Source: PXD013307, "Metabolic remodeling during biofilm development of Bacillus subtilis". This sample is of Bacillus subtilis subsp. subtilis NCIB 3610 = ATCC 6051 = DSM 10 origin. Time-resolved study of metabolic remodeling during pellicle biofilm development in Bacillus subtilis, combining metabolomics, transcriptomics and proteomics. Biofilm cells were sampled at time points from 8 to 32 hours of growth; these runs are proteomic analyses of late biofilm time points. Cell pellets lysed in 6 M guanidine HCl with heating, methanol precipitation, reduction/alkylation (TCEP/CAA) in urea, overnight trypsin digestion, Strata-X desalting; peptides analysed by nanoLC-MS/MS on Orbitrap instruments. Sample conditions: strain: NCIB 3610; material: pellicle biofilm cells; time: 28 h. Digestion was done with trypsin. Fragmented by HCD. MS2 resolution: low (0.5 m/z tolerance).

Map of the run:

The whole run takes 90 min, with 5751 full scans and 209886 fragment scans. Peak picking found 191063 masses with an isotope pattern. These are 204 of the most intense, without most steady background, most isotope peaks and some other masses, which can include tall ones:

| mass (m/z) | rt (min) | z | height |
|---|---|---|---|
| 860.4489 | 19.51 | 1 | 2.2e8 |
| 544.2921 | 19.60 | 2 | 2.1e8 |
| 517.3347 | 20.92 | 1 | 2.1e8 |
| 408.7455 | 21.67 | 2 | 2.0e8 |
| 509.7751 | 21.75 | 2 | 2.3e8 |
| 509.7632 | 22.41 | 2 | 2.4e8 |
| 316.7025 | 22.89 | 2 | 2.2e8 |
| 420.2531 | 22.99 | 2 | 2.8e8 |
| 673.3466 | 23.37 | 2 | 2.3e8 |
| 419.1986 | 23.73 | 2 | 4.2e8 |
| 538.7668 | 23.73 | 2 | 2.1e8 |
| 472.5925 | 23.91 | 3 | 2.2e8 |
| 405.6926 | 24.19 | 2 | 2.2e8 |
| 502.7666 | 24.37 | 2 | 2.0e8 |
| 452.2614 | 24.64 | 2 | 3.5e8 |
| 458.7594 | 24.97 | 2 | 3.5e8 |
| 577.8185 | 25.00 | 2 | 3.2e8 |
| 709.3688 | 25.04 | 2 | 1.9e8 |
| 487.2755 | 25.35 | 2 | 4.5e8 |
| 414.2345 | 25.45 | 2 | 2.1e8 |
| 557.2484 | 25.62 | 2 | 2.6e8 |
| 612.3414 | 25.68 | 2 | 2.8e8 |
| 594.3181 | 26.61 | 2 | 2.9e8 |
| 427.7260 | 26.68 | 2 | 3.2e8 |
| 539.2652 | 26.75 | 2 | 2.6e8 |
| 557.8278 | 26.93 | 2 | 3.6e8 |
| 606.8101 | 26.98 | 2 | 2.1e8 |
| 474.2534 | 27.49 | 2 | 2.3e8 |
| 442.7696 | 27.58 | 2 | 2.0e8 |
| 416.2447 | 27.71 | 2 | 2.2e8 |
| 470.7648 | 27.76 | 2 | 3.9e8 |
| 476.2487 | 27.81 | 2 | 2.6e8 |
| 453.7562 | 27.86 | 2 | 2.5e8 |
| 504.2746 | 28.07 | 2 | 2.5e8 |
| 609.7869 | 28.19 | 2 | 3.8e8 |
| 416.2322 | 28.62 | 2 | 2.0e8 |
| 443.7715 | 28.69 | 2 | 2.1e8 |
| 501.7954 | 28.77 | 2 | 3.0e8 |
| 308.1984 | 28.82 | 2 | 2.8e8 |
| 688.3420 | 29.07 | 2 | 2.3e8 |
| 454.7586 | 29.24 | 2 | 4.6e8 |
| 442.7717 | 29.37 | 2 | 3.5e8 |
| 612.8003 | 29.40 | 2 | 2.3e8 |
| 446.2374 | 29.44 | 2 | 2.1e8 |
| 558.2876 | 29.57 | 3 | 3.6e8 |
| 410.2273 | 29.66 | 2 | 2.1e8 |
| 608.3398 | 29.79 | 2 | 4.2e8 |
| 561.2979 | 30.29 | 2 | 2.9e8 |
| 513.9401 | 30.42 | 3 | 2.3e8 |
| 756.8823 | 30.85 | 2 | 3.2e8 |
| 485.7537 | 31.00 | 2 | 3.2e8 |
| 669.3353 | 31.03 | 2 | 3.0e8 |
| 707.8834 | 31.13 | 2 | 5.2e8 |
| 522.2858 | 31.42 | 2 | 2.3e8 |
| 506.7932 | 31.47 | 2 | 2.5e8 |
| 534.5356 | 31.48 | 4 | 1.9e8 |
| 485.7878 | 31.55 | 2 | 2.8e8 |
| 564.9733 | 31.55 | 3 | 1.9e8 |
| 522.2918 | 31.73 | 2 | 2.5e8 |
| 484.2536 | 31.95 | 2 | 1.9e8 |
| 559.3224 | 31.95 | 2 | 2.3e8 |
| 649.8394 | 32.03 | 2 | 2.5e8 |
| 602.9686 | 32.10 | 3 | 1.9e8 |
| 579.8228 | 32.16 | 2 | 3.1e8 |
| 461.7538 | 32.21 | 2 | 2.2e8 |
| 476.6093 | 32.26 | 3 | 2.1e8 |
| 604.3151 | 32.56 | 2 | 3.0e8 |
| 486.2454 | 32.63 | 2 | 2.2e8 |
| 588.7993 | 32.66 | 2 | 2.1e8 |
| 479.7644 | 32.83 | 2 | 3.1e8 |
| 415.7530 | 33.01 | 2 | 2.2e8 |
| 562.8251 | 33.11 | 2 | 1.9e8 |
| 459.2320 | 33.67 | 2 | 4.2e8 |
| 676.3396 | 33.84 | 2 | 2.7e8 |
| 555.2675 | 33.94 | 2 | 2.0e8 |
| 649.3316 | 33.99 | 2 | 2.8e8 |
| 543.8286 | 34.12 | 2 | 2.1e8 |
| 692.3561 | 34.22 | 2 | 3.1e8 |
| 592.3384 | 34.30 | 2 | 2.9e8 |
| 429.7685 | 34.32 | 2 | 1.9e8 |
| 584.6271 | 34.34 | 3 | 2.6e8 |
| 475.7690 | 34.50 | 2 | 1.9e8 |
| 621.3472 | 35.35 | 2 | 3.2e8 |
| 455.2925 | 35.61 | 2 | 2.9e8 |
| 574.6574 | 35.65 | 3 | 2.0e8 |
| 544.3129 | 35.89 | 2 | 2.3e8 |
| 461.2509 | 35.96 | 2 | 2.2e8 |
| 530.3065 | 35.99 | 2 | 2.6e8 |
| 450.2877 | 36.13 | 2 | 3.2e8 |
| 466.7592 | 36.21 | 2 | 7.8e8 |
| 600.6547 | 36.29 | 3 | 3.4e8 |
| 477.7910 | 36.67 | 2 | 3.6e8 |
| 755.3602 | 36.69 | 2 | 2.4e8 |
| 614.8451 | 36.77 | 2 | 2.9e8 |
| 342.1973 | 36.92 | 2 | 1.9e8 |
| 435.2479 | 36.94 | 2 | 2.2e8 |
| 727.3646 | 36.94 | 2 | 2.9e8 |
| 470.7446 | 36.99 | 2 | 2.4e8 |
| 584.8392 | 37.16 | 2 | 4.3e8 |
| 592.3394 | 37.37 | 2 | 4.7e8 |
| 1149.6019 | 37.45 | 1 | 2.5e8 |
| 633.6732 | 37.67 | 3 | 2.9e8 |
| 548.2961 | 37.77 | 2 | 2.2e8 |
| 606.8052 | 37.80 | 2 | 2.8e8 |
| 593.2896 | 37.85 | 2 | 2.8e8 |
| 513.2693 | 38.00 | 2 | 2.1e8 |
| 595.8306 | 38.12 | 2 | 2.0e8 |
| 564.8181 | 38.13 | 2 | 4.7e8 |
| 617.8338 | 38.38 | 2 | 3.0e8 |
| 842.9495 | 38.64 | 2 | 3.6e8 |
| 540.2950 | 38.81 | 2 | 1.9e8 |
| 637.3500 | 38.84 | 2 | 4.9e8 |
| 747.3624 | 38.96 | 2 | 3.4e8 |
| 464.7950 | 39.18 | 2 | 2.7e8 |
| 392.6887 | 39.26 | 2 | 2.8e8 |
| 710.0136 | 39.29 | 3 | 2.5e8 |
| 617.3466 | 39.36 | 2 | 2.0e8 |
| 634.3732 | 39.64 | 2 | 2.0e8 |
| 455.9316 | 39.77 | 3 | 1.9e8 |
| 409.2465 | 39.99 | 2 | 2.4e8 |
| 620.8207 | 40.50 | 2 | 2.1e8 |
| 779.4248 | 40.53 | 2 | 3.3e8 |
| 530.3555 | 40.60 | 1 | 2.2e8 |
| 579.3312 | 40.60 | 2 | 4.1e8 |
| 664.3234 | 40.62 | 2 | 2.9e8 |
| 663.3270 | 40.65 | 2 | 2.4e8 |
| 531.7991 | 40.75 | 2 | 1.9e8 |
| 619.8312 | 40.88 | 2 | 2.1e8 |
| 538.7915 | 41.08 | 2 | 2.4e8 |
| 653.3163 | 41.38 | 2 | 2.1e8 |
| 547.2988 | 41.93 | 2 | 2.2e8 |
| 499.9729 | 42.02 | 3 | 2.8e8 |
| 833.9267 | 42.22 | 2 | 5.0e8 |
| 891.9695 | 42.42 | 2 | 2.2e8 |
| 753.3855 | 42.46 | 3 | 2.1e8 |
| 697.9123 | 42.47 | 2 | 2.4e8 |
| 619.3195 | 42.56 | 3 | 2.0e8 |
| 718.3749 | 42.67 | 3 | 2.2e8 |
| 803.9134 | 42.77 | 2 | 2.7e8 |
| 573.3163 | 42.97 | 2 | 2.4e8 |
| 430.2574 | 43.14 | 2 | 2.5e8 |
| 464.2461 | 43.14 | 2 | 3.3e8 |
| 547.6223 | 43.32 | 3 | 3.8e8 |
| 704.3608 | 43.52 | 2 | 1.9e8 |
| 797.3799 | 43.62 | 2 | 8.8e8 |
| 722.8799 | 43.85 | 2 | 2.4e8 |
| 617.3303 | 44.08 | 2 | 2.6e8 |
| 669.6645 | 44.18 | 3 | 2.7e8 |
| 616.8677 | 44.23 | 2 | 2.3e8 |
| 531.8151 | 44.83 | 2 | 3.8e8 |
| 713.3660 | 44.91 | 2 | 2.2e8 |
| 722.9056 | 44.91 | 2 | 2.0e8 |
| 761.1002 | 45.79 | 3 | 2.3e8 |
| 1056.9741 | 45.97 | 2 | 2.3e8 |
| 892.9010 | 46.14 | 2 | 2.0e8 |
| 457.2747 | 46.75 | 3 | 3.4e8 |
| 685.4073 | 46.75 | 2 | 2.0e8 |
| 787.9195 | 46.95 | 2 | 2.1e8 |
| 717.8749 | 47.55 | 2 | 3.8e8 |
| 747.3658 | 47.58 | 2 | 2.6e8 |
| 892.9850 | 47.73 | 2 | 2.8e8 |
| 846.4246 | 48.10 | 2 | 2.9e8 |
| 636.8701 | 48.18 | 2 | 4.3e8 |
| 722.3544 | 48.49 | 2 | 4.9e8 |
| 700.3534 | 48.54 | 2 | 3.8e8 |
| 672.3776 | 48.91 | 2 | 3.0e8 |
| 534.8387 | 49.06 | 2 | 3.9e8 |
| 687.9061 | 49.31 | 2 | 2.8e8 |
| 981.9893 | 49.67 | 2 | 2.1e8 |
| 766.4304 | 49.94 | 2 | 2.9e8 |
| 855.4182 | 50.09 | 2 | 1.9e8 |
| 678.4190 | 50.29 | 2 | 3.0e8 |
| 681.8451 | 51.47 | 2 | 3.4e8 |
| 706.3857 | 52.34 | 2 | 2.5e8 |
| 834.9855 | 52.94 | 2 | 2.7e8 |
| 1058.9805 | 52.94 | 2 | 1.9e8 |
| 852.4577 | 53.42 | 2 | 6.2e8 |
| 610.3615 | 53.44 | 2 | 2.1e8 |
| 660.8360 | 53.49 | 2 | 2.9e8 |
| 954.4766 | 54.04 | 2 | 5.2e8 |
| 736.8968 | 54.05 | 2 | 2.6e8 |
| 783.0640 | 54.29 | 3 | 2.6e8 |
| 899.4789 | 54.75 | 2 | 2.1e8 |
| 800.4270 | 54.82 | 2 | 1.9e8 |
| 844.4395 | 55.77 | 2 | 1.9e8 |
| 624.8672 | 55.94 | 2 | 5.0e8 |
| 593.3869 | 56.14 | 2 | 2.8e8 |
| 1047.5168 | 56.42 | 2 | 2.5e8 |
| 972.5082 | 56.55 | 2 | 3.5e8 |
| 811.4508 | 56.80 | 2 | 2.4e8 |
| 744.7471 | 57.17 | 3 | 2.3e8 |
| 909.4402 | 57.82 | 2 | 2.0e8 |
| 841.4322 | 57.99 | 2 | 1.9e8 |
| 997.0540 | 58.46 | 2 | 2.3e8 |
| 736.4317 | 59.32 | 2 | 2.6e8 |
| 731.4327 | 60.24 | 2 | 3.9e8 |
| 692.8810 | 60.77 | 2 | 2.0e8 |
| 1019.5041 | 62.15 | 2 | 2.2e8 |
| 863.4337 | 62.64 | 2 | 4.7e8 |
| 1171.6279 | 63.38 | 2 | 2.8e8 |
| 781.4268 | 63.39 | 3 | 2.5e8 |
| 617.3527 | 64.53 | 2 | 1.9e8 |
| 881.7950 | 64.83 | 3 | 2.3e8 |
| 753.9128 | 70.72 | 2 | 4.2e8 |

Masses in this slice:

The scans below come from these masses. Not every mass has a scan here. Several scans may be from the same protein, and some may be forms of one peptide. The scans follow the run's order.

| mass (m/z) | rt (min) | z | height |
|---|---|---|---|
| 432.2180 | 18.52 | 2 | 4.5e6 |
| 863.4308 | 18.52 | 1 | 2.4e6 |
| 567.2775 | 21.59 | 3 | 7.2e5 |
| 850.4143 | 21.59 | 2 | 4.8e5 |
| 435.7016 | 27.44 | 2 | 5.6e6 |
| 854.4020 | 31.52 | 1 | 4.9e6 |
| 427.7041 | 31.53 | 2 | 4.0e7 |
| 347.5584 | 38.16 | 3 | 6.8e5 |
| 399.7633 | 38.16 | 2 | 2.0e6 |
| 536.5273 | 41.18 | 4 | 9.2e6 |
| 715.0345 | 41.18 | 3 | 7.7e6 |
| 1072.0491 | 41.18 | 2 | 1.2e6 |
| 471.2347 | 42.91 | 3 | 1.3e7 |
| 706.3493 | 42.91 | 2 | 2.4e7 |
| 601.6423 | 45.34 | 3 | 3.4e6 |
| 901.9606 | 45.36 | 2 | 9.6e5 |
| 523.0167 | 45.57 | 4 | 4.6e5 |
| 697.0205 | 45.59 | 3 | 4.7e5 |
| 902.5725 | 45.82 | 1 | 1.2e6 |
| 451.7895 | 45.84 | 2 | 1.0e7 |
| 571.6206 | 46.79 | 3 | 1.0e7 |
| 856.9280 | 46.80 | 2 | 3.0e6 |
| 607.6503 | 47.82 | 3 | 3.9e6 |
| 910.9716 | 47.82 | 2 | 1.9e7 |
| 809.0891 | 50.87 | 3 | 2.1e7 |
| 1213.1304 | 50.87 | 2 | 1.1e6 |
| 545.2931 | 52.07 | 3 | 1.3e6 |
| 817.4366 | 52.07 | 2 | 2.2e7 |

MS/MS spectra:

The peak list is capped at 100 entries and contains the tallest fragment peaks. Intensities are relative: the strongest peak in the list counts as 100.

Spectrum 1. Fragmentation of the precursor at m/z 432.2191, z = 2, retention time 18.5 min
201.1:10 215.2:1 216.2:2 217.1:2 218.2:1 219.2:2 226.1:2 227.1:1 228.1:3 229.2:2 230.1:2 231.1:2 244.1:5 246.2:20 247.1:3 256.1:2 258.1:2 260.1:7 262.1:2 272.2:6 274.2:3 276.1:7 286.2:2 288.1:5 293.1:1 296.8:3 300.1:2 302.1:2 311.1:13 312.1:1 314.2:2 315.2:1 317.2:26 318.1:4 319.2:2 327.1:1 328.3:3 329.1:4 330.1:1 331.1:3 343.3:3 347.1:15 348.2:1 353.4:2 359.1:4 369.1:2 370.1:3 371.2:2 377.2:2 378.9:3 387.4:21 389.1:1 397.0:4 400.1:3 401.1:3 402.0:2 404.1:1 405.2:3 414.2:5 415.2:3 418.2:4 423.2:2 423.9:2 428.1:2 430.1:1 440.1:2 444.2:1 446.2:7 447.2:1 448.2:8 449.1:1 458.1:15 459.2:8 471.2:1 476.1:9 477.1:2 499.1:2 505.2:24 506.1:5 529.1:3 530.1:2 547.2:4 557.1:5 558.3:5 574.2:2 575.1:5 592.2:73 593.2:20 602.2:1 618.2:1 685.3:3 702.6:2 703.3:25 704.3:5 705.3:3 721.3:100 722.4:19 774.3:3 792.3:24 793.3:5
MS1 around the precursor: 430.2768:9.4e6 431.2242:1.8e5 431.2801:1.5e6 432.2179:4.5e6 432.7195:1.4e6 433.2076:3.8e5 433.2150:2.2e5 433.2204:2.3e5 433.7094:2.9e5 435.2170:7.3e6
Candidate: AAESGMAVK
Assignment confidence: 0.99
From: Succinate dehydrogenase flavoprotein subunit (sdhA, P08065)
Marked peaks: a(3) at 244.1, y(2) at 246.2, b(3) at 272.2, y(3) at 317.2, b(4) at 359.1, y(4) at 448.2, y(4) 13C at 449.1, y(5) at 505.2, y(5) 13C at 506.1, b(6)-H2O at 529.1, b(6) at 547.2, y(6)-H2O at 574.2, y(6) at 592.2, y(6) 13C at 593.2, y(7)-H2O at 703.3, y(7) at 721.3, y(7) 13C at 722.4, y(8)-H2O at 774.3, y(8) at 792.3, y(8) 13C at 793.3

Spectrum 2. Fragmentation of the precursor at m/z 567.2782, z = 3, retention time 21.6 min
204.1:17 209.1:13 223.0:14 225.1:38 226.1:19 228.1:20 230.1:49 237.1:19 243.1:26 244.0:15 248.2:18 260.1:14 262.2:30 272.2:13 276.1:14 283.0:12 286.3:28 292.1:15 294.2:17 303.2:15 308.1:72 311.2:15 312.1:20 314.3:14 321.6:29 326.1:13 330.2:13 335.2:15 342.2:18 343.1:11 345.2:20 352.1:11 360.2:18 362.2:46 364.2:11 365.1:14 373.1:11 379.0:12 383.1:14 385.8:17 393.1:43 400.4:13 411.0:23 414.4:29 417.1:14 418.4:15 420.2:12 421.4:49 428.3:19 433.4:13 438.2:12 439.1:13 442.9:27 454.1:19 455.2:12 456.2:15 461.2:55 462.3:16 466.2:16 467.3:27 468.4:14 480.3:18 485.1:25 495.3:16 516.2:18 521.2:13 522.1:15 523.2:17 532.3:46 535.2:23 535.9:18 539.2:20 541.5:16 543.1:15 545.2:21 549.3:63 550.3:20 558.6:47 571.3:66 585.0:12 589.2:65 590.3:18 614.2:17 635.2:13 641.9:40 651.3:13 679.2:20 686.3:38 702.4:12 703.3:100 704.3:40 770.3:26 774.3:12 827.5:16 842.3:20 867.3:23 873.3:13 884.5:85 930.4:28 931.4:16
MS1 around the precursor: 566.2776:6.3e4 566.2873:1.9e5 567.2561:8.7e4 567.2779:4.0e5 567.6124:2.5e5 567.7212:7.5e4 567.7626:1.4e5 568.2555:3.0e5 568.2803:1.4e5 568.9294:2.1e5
Candidate: SHSVC(+57.02)AQGGINGAVNTK
Assignment confidence: 0.99
From: Succinate dehydrogenase flavoprotein subunit (sdhA, P08065)
Marked peaks: b(2) at 225.1, y(2) at 248.2, b(3) at 312.1, y(3) at 362.2, b(4)-H2O at 393.1, b(4) at 411.0, b(8) 2+ at 414.4, b(9) 2+ at 442.9, y(4) at 461.2, y(4) 13C at 462.3, y(5) at 532.3, b(5) at 571.3, y(6) at 589.2, y(6) 13C at 590.3, y(7) at 703.3, y(7) 13C at 704.3, b(7) at 770.3, y(10) at 930.4, y(10) 13C at 931.4

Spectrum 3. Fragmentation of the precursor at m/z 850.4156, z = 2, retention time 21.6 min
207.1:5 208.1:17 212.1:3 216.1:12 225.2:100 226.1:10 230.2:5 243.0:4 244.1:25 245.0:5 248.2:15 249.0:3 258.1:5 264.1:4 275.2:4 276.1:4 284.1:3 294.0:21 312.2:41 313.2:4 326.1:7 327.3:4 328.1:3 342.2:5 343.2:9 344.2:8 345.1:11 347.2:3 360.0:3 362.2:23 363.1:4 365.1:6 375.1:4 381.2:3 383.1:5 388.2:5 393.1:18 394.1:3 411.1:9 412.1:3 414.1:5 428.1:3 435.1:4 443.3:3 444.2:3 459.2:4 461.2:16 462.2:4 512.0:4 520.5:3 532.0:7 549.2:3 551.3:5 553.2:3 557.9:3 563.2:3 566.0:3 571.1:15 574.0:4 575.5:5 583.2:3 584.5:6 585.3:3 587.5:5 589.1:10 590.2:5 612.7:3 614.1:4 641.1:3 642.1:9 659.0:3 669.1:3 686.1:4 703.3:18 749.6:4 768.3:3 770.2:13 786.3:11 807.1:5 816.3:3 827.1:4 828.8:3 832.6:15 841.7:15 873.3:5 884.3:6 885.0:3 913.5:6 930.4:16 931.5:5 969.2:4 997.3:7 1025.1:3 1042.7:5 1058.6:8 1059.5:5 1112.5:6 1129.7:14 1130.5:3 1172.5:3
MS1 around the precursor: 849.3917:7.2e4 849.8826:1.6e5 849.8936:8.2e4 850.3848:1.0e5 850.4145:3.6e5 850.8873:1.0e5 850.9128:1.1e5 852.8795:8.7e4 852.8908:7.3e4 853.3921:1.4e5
Same neutral mass as scan 2, in a different charge state and at about the same time. Recurring here: scan 2's b(5), b(7), y(2), y(3), y(4), y(6), y(7) and y(10).
Candidate: SHSVC(+57.02)AQGGINGAVNTK
Assignment confidence: 0.99
From: Succinate dehydrogenase flavoprotein subunit (sdhA, P08065)
Marked peaks: b(2)-H2O at 207.1, b(2) at 225.2, y(2) at 248.2, a(3) at 284.1, b(3)-H2O at 294.0, b(3) at 312.2, y(3)-NH3 at 345.1, y(3) at 362.2, y(3) 13C at 363.1, a(4) at 383.1, b(4)-H2O at 393.1, b(4)-H2O 13C at 394.1, b(4) at 411.1, b(4) 13C at 412.1, y(4) at 461.2, y(4) 13C at 462.2, b(5)-H2O at 553.2, b(5) at 571.1, y(6) at 589.1, a(6) at 614.1, b(6) at 642.1, y(7) at 703.3, b(7) at 770.2, y(8) at 816.3, b(8) at 827.1, y(9) at 873.3, b(9) at 884.3, y(10) at 930.4, y(10) 13C at 931.5, b(10) at 997.3, y(11) at 1058.6, y(11) 13C at 1059.5, y(12)-NH3 at 1112.5, y(12) at 1129.7, y(12) 13C at 1130.5

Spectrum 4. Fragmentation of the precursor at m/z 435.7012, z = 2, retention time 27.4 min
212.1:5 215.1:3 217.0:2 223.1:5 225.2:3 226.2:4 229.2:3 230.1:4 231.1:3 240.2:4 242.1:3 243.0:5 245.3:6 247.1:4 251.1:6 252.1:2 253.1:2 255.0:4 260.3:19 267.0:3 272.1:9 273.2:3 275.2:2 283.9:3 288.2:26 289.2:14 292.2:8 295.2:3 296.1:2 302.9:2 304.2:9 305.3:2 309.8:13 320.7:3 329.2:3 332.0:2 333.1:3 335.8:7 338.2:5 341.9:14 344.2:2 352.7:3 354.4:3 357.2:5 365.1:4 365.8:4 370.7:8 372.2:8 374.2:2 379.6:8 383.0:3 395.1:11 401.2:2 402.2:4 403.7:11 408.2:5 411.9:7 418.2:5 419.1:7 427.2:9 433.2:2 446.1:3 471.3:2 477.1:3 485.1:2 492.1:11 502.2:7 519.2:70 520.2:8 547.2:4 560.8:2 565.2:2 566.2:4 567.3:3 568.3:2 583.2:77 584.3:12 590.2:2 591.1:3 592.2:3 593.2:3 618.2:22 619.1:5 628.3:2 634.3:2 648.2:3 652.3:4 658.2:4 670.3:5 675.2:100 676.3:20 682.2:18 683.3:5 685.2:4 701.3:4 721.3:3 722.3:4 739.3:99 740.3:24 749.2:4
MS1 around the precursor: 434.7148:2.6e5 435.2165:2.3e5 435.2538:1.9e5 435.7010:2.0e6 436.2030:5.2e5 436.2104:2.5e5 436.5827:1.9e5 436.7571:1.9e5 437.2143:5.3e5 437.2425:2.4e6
Candidate: MGVM(+15.99)FNR
Assignment confidence: 0.90
From: Succinate dehydrogenase flavoprotein subunit (sdhA, P08065)
Marked peaks: y(2)-NH3 at 272.1, b(3) at 288.2, y(4) 2+ at 292.2, y(5) 2+ at 341.9, y(4) at 583.2, y(4) 13C at 584.3, y(5) at 682.2, y(5) 13C at 683.3, y(6) at 739.3, y(6) 13C at 740.3

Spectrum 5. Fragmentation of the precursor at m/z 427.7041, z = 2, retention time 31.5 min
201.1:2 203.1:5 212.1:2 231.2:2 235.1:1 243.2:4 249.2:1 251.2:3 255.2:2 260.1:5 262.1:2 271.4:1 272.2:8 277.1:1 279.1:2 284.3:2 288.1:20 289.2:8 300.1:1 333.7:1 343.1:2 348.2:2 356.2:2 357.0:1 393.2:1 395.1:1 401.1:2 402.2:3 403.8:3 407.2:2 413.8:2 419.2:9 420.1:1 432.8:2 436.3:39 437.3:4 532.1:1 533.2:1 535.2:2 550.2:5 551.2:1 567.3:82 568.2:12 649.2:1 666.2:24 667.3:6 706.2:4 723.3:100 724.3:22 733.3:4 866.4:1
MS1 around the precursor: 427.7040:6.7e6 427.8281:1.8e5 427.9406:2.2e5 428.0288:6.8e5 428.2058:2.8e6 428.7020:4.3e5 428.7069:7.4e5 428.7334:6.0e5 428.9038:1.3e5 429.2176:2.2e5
Relative to scan 4, the neutral mass is about 15.99 Da lighter. The peaks in common include scan 4's b(3). Shifted by that mass: that scan's y(4) to 567.3, y(5) to 666.2, y(6) to 723.3.
Candidate: MGVMFNR
Assignment confidence: 0.99
From: Succinate dehydrogenase flavoprotein subunit (sdhA, P08065)
Marked peaks: a(3) at 260.1, y(2)-NH3 at 272.2, b(3) at 288.1, y(2) at 289.2, b(4)-NH3 at 402.2, y(3) at 436.3, y(3) 13C at 437.3, y(4)-NH3 at 550.2, y(4)-NH3 13C at 551.2, y(4) at 567.3, y(4) 13C at 568.2, y(5) at 666.2, y(5) 13C at 667.3, y(6) at 723.3, y(6) 13C at 724.3

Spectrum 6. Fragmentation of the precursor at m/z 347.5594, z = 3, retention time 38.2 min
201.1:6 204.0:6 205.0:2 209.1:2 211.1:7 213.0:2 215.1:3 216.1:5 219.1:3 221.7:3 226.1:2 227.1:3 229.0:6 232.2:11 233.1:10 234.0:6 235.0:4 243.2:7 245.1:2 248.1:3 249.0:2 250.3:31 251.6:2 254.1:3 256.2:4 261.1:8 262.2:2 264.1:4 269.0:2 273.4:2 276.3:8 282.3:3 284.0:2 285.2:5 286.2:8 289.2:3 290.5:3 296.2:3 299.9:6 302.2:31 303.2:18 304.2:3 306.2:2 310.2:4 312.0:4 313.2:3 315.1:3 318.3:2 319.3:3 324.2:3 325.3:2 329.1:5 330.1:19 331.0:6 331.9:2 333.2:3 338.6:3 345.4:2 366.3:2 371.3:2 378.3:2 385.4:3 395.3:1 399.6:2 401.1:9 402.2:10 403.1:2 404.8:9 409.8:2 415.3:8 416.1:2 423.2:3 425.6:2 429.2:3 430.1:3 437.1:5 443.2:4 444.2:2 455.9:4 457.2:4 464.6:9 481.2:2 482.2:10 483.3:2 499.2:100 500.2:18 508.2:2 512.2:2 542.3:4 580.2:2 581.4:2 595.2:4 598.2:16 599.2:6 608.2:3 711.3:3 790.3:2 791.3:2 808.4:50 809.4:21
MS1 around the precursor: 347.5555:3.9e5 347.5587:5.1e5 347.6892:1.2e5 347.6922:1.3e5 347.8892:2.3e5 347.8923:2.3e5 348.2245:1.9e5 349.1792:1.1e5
Candidate: LFS(-18.01)IVPVKR
Assignment confidence: 0.75
Next best: another sequence or form (0.25)
From: Succinate dehydrogenase flavoprotein subunit (sdhA, P08065), if the peptide is right
Marked peaks: y(4) 2+ at 250.3, b(2) at 261.1, y(2)-NH3 at 286.2, a(3) at 302.2, b(3) at 330.1, y(3) at 402.2, y(3) 13C at 403.1, b(4) at 443.2, y(8) 2+ at 464.6, y(4) at 499.2, y(4) 13C at 500.2, b(5) at 542.3, y(5) at 598.2, y(5) 13C at 599.2

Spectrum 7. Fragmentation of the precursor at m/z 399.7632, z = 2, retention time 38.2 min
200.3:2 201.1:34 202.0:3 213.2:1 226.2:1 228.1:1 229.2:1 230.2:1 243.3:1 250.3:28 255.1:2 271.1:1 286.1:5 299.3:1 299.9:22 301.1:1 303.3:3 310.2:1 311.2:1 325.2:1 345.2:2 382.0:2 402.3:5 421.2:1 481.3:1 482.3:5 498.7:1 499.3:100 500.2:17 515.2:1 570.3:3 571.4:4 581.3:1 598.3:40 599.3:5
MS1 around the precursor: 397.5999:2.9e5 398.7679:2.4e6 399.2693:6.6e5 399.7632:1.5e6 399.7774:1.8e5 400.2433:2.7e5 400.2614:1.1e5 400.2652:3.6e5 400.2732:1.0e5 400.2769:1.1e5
Candidate: SIVPVKR
Assignment confidence: 0.98
From: Succinate dehydrogenase flavoprotein subunit (sdhA, P08065)
Marked peaks: b(2) at 201.1, y(4) 2+ at 250.3, y(2)-NH3 at 286.1, y(5) 2+ at 299.9, y(2) at 303.3, y(3) at 402.3, y(4)-NH3 at 482.3, y(4) at 499.3, y(4) 13C at 500.2, y(5) at 598.3, y(5) 13C at 599.3

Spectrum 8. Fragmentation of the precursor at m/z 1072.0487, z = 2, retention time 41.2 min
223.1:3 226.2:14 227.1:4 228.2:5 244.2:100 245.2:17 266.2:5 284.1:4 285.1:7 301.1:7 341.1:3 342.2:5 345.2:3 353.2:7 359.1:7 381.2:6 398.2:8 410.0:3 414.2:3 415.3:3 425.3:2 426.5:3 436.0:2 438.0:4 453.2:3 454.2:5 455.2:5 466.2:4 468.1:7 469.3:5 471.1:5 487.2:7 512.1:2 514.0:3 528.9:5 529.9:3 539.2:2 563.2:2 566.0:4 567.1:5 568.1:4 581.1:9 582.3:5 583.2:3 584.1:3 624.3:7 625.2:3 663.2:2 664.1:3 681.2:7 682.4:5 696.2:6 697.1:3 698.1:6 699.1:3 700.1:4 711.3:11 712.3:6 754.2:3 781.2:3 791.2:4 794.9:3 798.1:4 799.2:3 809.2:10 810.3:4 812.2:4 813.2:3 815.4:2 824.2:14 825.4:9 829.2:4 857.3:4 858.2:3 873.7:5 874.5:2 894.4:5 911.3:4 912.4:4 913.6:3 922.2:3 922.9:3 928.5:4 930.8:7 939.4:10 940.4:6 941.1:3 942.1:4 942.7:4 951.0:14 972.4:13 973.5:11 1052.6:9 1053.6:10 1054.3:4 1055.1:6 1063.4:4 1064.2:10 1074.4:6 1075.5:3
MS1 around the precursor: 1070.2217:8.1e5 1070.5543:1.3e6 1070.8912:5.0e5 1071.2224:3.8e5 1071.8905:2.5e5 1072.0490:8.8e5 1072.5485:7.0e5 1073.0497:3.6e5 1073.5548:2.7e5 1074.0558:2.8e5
Candidate: LGINGENMVYLDLSHKDPK
Assignment confidence: 0.99
From: Succinate dehydrogenase flavoprotein subunit (sdhA, P08065)
Marked peaks: y(2)-H2O at 226.2, y(2) at 244.2, b(3)-H2O at 266.2, b(3) at 284.1, y(3) at 359.1, b(4)-NH3 at 381.2, b(4) at 398.2, b(5) at 455.2, y(4) at 487.2, b(6)-NH3 at 567.1, y(5) at 624.3, y(5) 13C at 625.2, b(7)-NH3 at 681.2, y(6) at 711.3, y(6) 13C at 712.3, y(7) at 824.2, y(7) 13C at 825.4, b(8) at 829.2, b(9) at 928.5, y(8) at 939.4, y(8) 13C at 940.4, y(9) at 1052.6

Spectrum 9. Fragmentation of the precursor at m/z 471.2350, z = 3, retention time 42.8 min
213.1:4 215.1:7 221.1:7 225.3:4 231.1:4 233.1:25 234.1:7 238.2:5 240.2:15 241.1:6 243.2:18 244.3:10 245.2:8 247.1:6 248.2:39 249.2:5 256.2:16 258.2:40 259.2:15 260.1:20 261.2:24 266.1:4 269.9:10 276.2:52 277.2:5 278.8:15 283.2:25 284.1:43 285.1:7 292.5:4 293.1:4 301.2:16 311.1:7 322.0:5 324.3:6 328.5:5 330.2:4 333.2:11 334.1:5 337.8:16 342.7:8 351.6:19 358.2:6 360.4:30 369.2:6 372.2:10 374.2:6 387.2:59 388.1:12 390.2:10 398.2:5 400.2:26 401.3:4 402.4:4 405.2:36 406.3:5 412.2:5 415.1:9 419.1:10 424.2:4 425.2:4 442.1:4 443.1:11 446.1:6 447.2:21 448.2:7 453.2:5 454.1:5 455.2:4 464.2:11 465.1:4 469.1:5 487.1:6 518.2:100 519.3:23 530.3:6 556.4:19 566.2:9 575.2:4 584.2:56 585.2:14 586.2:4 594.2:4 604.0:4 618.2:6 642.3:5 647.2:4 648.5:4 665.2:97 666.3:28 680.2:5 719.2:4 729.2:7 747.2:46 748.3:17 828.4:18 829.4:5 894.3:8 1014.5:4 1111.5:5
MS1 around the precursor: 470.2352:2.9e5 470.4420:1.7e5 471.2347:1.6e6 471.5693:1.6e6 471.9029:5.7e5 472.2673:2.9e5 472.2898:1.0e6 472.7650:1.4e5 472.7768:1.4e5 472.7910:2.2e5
Candidate: DGKPWYFLEEK
Assignment confidence: 0.99
From: Succinate dehydrogenase flavoprotein subunit (sdhA, P08065)
Marked peaks: y(2) at 276.2, y(5) 2+ at 333.2, b(6) 2+ at 374.2, y(3)-H2O at 387.2, b(4) at 398.2, y(3) at 405.2, y(3) 13C at 406.3, y(6) 2+ at 415.1, y(4) at 518.2, y(4) 13C at 519.3, y(8) 2+ at 556.4, b(5)-H2O at 566.2, b(5) at 584.2, b(5) 13C at 585.2, y(5) at 665.2, y(5) 13C at 666.3, b(6) at 747.2, b(6) 13C at 748.3, y(6) at 828.4, y(6) 13C at 829.4, b(7) at 894.3, y(7) at 1014.5, y(8) at 1111.5

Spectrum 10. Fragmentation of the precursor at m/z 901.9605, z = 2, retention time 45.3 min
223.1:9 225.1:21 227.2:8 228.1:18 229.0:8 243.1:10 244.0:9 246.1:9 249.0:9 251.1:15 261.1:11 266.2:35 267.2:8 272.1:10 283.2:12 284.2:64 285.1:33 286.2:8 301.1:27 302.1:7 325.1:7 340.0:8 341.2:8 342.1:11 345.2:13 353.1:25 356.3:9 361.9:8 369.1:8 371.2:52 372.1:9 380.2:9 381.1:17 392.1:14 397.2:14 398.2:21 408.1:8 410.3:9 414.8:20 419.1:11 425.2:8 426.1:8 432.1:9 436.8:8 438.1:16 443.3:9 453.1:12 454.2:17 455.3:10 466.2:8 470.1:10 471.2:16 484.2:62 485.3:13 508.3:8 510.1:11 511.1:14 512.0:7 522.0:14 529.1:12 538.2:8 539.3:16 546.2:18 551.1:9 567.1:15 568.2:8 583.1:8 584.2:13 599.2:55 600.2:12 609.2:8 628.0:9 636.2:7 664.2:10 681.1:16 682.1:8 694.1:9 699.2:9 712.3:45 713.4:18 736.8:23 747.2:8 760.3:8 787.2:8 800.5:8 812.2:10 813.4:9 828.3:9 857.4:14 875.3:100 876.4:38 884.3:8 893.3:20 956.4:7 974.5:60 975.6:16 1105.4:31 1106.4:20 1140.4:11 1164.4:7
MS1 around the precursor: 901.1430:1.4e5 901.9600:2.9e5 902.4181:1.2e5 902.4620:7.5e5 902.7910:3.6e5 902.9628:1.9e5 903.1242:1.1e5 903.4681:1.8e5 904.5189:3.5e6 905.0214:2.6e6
Compared with scan 8, this peptide measures about 340.18 Da lighter. The peaks in common include scan 8's b(4). Moved by the same mass: that scan's y(6) to 371.2 (y(3) here), y(7) to 484.2 (y(4) here), y(8) to 599.2 (y(5) here), y(9) to 712.3 (y(6) here).
Candidate: LGINGENMVYLDLSHK
Assignment confidence: 0.99
From: Succinate dehydrogenase flavoprotein subunit (sdhA, P08065)
Marked peaks: b(3)-H2O or y(2)-H2O at 266.2, b(3) or y(2) at 284.2, y(3)-H2O at 353.1, y(3) at 371.2, y(3) 13C at 372.1, b(4)-H2O at 380.2, b(4)-NH3 at 381.1, b(4) at 398.2, b(5)-NH3 at 438.1, y(4)-H2O at 466.2, y(4) at 484.2, y(4) 13C at 485.3, b(6) at 584.2, y(5) at 599.2, y(5) 13C at 600.2, y(6) at 712.3, y(6) 13C at 713.4, y(13) 2+ at 760.3, y(7)-H2O at 857.4, y(7) at 875.3, y(7) 13C at 876.4, y(8)-H2O at 956.4, y(8) at 974.5, y(8) 13C at 975.6, y(9) at 1105.4, y(9) 13C at 1106.4

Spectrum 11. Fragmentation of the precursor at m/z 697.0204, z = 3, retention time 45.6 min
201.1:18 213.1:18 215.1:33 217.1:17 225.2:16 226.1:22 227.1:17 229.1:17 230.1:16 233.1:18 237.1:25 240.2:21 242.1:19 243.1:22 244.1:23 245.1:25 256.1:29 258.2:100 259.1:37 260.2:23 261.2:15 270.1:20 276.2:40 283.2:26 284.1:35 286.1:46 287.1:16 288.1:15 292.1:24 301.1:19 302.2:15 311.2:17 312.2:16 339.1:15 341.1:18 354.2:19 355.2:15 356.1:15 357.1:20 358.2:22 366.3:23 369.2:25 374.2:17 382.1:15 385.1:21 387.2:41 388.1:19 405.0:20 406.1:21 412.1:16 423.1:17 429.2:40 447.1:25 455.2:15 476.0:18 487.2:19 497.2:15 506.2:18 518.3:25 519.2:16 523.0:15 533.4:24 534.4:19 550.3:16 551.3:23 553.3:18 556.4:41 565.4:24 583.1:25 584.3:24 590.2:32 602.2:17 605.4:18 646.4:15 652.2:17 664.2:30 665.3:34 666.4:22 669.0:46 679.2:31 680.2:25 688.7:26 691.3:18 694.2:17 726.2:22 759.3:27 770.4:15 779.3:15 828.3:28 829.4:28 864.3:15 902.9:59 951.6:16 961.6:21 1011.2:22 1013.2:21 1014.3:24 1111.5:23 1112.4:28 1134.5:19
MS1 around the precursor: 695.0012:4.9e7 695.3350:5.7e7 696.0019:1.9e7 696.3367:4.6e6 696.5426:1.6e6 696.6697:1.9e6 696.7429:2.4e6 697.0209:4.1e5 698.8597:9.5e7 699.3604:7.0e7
Relative to scan 9, this peptide measures about 677.36 Da heavier. Shared peaks include that scan's y(2), y(4), y(5), y(6), y(8) and y(8) 2+.
Candidate: VWTYKDGKPWYFLEEK
Assignment confidence: 0.99
From: Succinate dehydrogenase flavoprotein subunit (sdhA, P08065)
Marked peaks: a(2) at 258.2, y(2) at 276.2, b(2) at 286.1, b(3)-H2O at 369.2, b(3) at 387.2, y(4) at 518.3, b(4) at 550.3, y(8) 2+ at 556.4, y(5) at 665.3, y(12) 2+ at 770.4, y(6) at 828.3, y(14) 2+ at 902.9, y(8) at 1111.5

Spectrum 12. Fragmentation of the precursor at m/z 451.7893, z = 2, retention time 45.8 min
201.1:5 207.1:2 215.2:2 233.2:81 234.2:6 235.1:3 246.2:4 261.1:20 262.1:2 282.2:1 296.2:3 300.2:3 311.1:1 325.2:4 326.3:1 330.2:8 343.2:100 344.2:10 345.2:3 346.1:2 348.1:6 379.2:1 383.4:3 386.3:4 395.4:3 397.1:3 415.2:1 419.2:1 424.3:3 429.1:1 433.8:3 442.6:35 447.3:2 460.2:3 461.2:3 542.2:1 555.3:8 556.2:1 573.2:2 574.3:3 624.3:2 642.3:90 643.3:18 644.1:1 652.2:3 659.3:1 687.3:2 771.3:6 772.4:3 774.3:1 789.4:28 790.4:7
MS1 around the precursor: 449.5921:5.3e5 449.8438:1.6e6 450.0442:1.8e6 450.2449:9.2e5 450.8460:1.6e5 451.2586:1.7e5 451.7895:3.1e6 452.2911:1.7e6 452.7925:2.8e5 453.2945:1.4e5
Candidate: LFSIVPVK
Assignment confidence: 0.99
From: Succinate dehydrogenase flavoprotein subunit (sdhA, P08065)
Marked peaks: a(2) at 233.2, y(2) at 246.2, b(2) at 261.1, y(3)-H2O at 325.2, b(3)-H2O at 330.2, y(3) at 343.2, b(3) at 348.1, y(7) 2+ at 395.4, y(4)-H2O at 424.3, parent-H2O 2+ at 442.6, b(4) at 461.2, y(5) at 555.3, y(5) 13C at 556.2, y(6) at 642.3, y(6) 13C at 643.3, y(7) at 789.4, y(7) 13C at 790.4

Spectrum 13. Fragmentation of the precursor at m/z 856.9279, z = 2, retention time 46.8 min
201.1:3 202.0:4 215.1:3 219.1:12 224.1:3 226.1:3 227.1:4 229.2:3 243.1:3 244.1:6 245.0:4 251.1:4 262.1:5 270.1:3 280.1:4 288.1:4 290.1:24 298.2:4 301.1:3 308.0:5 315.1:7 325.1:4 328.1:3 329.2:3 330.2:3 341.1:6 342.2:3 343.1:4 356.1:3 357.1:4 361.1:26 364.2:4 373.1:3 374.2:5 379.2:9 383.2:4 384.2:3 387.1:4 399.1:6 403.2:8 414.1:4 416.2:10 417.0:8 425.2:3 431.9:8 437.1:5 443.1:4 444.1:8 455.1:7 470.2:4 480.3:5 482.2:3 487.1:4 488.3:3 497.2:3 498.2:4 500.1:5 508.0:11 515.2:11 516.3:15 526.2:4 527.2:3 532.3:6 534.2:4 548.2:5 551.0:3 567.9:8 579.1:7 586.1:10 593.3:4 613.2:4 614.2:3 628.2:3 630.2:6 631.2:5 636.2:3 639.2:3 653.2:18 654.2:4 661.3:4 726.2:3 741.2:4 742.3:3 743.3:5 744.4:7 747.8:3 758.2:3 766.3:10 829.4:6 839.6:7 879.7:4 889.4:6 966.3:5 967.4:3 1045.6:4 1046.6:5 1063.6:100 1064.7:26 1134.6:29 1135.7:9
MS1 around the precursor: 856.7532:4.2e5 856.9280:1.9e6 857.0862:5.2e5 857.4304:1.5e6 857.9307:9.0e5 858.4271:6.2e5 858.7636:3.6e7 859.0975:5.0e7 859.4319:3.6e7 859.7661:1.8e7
Candidate: AM(+15.99)C(+57.02)EAAPSIIHLLDR
Assignment confidence: 0.99
From: Succinate dehydrogenase flavoprotein subunit (sdhA, P08065)
Marked peaks: b(2)-H2O at 201.1, b(2) at 219.1, y(2) at 290.1, b(3)-H2O at 361.1, b(3) at 379.2, y(3) at 403.2, y(4)-H2O at 498.2, b(4) at 508.0, y(4) at 516.3, b(5) at 579.1, y(5) at 653.2, y(5) 13C at 654.2, y(6) at 766.3, y(9)-H2O at 1045.6, y(9)-NH3 at 1046.6, y(9) at 1063.6, y(9) 13C at 1064.7, y(10) at 1134.6, y(10) 13C at 1135.7

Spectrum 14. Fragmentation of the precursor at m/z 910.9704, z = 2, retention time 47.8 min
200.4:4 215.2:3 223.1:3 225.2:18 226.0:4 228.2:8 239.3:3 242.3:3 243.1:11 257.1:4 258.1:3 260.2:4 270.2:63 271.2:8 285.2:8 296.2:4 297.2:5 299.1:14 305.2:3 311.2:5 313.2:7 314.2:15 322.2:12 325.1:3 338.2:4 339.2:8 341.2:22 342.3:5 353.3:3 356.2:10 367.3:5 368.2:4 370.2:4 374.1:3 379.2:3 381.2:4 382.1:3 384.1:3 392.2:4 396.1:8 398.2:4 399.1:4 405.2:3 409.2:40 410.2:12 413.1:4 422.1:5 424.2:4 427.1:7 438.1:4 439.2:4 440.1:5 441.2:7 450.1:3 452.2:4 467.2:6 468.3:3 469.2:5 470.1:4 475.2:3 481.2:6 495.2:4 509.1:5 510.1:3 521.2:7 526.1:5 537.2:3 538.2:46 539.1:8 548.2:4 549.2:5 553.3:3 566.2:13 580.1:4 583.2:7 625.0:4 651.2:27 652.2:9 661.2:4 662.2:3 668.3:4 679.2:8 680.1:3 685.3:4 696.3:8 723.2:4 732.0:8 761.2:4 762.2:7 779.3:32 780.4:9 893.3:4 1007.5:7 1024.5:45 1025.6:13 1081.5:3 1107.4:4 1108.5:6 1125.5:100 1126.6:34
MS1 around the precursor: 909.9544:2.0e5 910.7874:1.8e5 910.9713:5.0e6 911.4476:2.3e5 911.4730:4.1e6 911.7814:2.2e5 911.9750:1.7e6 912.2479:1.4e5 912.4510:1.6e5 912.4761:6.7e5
Candidate: GIVAQNLTNMQIESFR
Assignment confidence: 0.99
From: Succinate dehydrogenase flavoprotein subunit (sdhA, P08065)
Marked peaks: a(3) at 242.3, b(3) at 270.2, a(4) at 313.2, y(2) at 322.2, b(4) at 341.2, y(3)-NH3 at 392.2, y(3) at 409.2, y(3) 13C at 410.2, a(5) at 441.2, b(5)-NH3 at 452.2, b(5) at 469.2, y(4)-NH3 at 521.2, y(4) at 538.2, y(4) 13C at 539.1, b(6)-NH3 at 566.2, b(6) at 583.2, y(5) at 651.2, y(5) 13C at 652.2, b(7) at 696.3, y(12)-H2O 2+ at 732.0, y(6) at 779.3, y(8)-NH3 at 1007.5, y(8) at 1024.5, y(8) 13C at 1025.6, y(9)-NH3 at 1108.5, y(9) at 1125.5, y(9) 13C at 1126.6

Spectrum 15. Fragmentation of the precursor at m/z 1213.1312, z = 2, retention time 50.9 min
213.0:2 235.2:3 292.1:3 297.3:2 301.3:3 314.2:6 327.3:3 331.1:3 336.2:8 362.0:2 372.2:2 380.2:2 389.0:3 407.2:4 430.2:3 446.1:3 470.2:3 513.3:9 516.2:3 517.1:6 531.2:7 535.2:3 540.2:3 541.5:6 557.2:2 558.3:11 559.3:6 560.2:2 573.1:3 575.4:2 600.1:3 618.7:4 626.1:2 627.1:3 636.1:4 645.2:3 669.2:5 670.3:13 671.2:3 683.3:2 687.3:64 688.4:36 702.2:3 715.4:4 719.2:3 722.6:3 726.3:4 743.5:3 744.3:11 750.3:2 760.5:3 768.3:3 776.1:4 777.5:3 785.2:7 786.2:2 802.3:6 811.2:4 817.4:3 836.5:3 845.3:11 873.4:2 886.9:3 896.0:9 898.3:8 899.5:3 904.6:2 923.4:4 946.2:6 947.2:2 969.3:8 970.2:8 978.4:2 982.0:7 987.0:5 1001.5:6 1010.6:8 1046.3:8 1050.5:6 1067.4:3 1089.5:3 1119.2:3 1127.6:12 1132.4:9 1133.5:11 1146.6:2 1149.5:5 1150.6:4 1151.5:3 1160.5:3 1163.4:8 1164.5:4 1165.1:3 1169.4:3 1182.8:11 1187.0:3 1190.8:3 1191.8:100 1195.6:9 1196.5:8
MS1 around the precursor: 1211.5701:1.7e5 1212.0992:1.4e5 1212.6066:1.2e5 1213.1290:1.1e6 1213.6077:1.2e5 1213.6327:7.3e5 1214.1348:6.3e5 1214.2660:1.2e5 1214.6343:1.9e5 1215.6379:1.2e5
Candidate: TAYAGATTGQQLLYALDEQVRR
Assignment confidence: 0.99
From: Succinate dehydrogenase flavoprotein subunit (sdhA, P08065)
Marked peaks: y(2)-NH3 at 314.2, y(2) at 331.1, b(3) at 336.2, b(4) at 407.2, y(3) at 430.2, b(5)-H2O at 446.1, b(6)-H2O at 517.1, b(6) at 535.2, y(4) at 558.3, b(7) at 636.1, y(5)-NH3 at 670.3, y(5)-NH3 13C at 671.2, y(5) at 687.3, y(5) 13C at 688.4, b(8)-H2O at 719.2, y(6) at 802.3, y(14) 2+ at 845.3, y(15) 2+ at 896.0, y(7)-NH3 at 898.3, y(8)-NH3 at 969.3, b(11) at 1050.5, y(20) 2+ at 1127.6, y(9)-NH3 at 1132.4, b(12)-NH3 at 1146.6, y(9) at 1149.5, y(9) 13C at 1150.6, b(12) at 1163.4, b(12) 13C at 1164.5

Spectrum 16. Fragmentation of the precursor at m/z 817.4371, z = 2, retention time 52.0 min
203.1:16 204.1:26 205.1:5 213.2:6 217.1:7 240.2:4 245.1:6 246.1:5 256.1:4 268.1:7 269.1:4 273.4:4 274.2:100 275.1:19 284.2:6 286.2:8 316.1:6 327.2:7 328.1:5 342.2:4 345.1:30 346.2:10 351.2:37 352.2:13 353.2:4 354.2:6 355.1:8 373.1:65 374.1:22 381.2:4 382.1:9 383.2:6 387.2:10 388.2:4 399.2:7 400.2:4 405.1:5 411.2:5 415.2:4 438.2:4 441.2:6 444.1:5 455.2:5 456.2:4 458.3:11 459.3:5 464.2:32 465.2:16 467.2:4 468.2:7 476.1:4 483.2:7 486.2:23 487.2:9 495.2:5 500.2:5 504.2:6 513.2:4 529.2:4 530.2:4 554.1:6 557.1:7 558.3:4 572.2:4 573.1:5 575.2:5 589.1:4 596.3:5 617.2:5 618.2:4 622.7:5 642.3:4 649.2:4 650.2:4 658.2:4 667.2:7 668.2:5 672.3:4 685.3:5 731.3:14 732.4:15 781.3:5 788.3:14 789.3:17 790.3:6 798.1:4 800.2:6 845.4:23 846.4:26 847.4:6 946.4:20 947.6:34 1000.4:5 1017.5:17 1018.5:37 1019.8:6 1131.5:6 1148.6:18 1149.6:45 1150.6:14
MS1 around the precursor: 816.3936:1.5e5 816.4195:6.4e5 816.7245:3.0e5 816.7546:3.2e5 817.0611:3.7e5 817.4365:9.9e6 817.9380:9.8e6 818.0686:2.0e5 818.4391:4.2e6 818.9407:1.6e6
Candidate: SDAVIMATGGPGIIFGK
Assignment confidence: 0.99
From: Succinate dehydrogenase flavoprotein subunit (sdhA, P08065)
Marked peaks: b(2) at 203.1, y(2) at 204.1, b(3)-H2O at 256.1, b(3) at 274.2, a(4) at 345.1, y(3) at 351.2, y(3) 13C at 352.2, b(4)-H2O at 355.1, b(4) at 373.1, b(4) 13C at 374.1, a(5) at 458.3, y(4) at 464.2, b(5)-H2O at 468.2, b(5) at 486.2, b(5) 13C at 487.2, b(6) at 617.2, y(7) at 731.3, y(8) at 788.3, b(8) at 789.3, b(8) 13C at 790.3, y(9) at 845.4, b(9) at 846.4, b(9) 13C at 847.4, y(10) at 946.4, b(11) at 1000.4, y(11) at 1017.5, y(12)-NH3 at 1131.5, y(12) at 1148.6

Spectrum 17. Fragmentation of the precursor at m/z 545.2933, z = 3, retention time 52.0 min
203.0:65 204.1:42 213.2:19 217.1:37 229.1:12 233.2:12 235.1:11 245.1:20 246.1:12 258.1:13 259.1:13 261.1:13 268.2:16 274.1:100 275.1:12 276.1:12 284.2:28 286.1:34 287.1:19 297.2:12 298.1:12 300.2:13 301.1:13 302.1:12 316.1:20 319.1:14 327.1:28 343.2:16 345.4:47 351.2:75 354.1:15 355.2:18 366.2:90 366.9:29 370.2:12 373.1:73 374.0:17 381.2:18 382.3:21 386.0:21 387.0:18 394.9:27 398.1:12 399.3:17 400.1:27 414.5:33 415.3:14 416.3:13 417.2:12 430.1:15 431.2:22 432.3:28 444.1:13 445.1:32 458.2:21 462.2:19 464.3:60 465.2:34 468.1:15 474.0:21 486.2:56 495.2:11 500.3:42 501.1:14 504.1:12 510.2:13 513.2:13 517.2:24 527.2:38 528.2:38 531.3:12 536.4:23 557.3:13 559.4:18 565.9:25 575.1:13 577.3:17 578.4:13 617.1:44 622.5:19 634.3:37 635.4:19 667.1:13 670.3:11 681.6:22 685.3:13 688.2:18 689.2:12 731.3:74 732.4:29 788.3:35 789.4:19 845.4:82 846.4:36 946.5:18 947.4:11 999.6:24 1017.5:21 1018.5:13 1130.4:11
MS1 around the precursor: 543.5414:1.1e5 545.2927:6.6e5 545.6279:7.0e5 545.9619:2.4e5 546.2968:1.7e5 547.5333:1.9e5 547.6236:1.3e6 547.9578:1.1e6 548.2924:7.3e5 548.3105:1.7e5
Same neutral mass as scan 16, in a different charge state and at about the same time. Shared peaks include that scan's y(2), y(3), y(4), y(7), y(8), y(9), y(10) and y(11).
Candidate: SDAVIMATGGPGIIFGK
Assignment confidence: 0.99
From: Succinate dehydrogenase flavoprotein subunit (sdhA, P08065)
Marked peaks: b(2) at 203.0, y(2) at 204.1, b(3) at 274.1, y(3) at 351.2, y(7) 2+ at 366.2, b(4) at 373.1, b(4) 13C at 374.0, y(8) 2+ at 394.9, a(5) at 458.2, y(4) at 464.3, y(10) 2+ at 474.0, b(5) at 486.2, y(5) at 577.3, b(6) at 617.1, y(6) at 634.3, y(6) 13C at 635.4, b(7)-H2O at 670.3, y(7) at 731.3, y(7) 13C at 732.4, y(8) at 788.3, y(9) at 845.4, y(9) 13C at 846.4, y(10) at 946.5, y(10) 13C at 947.4, y(11) at 1017.5, y(11) 13C at 1018.5

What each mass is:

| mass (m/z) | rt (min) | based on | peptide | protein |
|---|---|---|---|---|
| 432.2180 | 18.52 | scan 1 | AAESGMAVK | sdhA |
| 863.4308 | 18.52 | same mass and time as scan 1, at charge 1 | AAESGMAVK | sdhA |
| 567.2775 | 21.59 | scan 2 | SHSVC(+57.02)AQGGINGAVNTK | sdhA |
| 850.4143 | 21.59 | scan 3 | SHSVC(+57.02)AQGGINGAVNTK | sdhA |
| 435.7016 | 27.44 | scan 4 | MGVM(+15.99)FNR | sdhA |
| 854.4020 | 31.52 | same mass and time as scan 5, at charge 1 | MGVMFNR | sdhA |
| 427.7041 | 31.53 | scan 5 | MGVMFNR | sdhA |
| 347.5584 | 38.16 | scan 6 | LFS(-18.01)IVPVKR (uncertain) | sdhA, if the peptide is right |
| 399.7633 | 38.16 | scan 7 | SIVPVKR | sdhA |
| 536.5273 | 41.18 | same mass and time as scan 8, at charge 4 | LGINGENMVYLDLSHKDPK | sdhA |
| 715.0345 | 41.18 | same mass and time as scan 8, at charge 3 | LGINGENMVYLDLSHKDPK | sdhA |
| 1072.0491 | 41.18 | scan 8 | LGINGENMVYLDLSHKDPK | sdhA |
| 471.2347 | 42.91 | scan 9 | DGKPWYFLEEK | sdhA |
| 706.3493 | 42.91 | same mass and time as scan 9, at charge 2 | DGKPWYFLEEK | sdhA |
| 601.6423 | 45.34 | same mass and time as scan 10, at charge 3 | LGINGENMVYLDLSHK | sdhA |
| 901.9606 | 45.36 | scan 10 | LGINGENMVYLDLSHK | sdhA |
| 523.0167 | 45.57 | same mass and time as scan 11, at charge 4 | VWTYKDGKPWYFLEEK | sdhA |
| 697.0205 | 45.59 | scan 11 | VWTYKDGKPWYFLEEK | sdhA |
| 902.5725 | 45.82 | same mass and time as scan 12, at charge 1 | LFSIVPVK | sdhA |
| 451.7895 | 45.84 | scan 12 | LFSIVPVK | sdhA |
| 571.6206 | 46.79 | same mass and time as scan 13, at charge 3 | AM(+15.99)C(+57.02)EAAPSIIHLLDR | sdhA |
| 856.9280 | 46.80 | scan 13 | AM(+15.99)C(+57.02)EAAPSIIHLLDR | sdhA |
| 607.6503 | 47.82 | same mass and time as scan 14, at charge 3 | GIVAQNLTNMQIESFR | sdhA |
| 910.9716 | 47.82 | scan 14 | GIVAQNLTNMQIESFR | sdhA |
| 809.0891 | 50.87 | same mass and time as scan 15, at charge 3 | TAYAGATTGQQLLYALDEQVRR | sdhA |
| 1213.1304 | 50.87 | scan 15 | TAYAGATTGQQLLYALDEQVRR | sdhA |
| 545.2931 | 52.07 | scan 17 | SDAVIMATGGPGIIFGK | sdhA |
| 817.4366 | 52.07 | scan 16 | SDAVIMATGGPGIIFGK | sdhA |

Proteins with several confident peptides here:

- Scans 1, 2, 3, 4, 5, 7, 8, 9, 10, 11, 12, 13, 14, 15, 16 and 17: 13 peptides of Succinate dehydrogenase flavoprotein subunit (sdhA, P08065). These scans cover residues 22-56, 84-105, 124-145, 173-205, 260-275 and 301-319 of its 586 residues. Scan 6 may belong here too.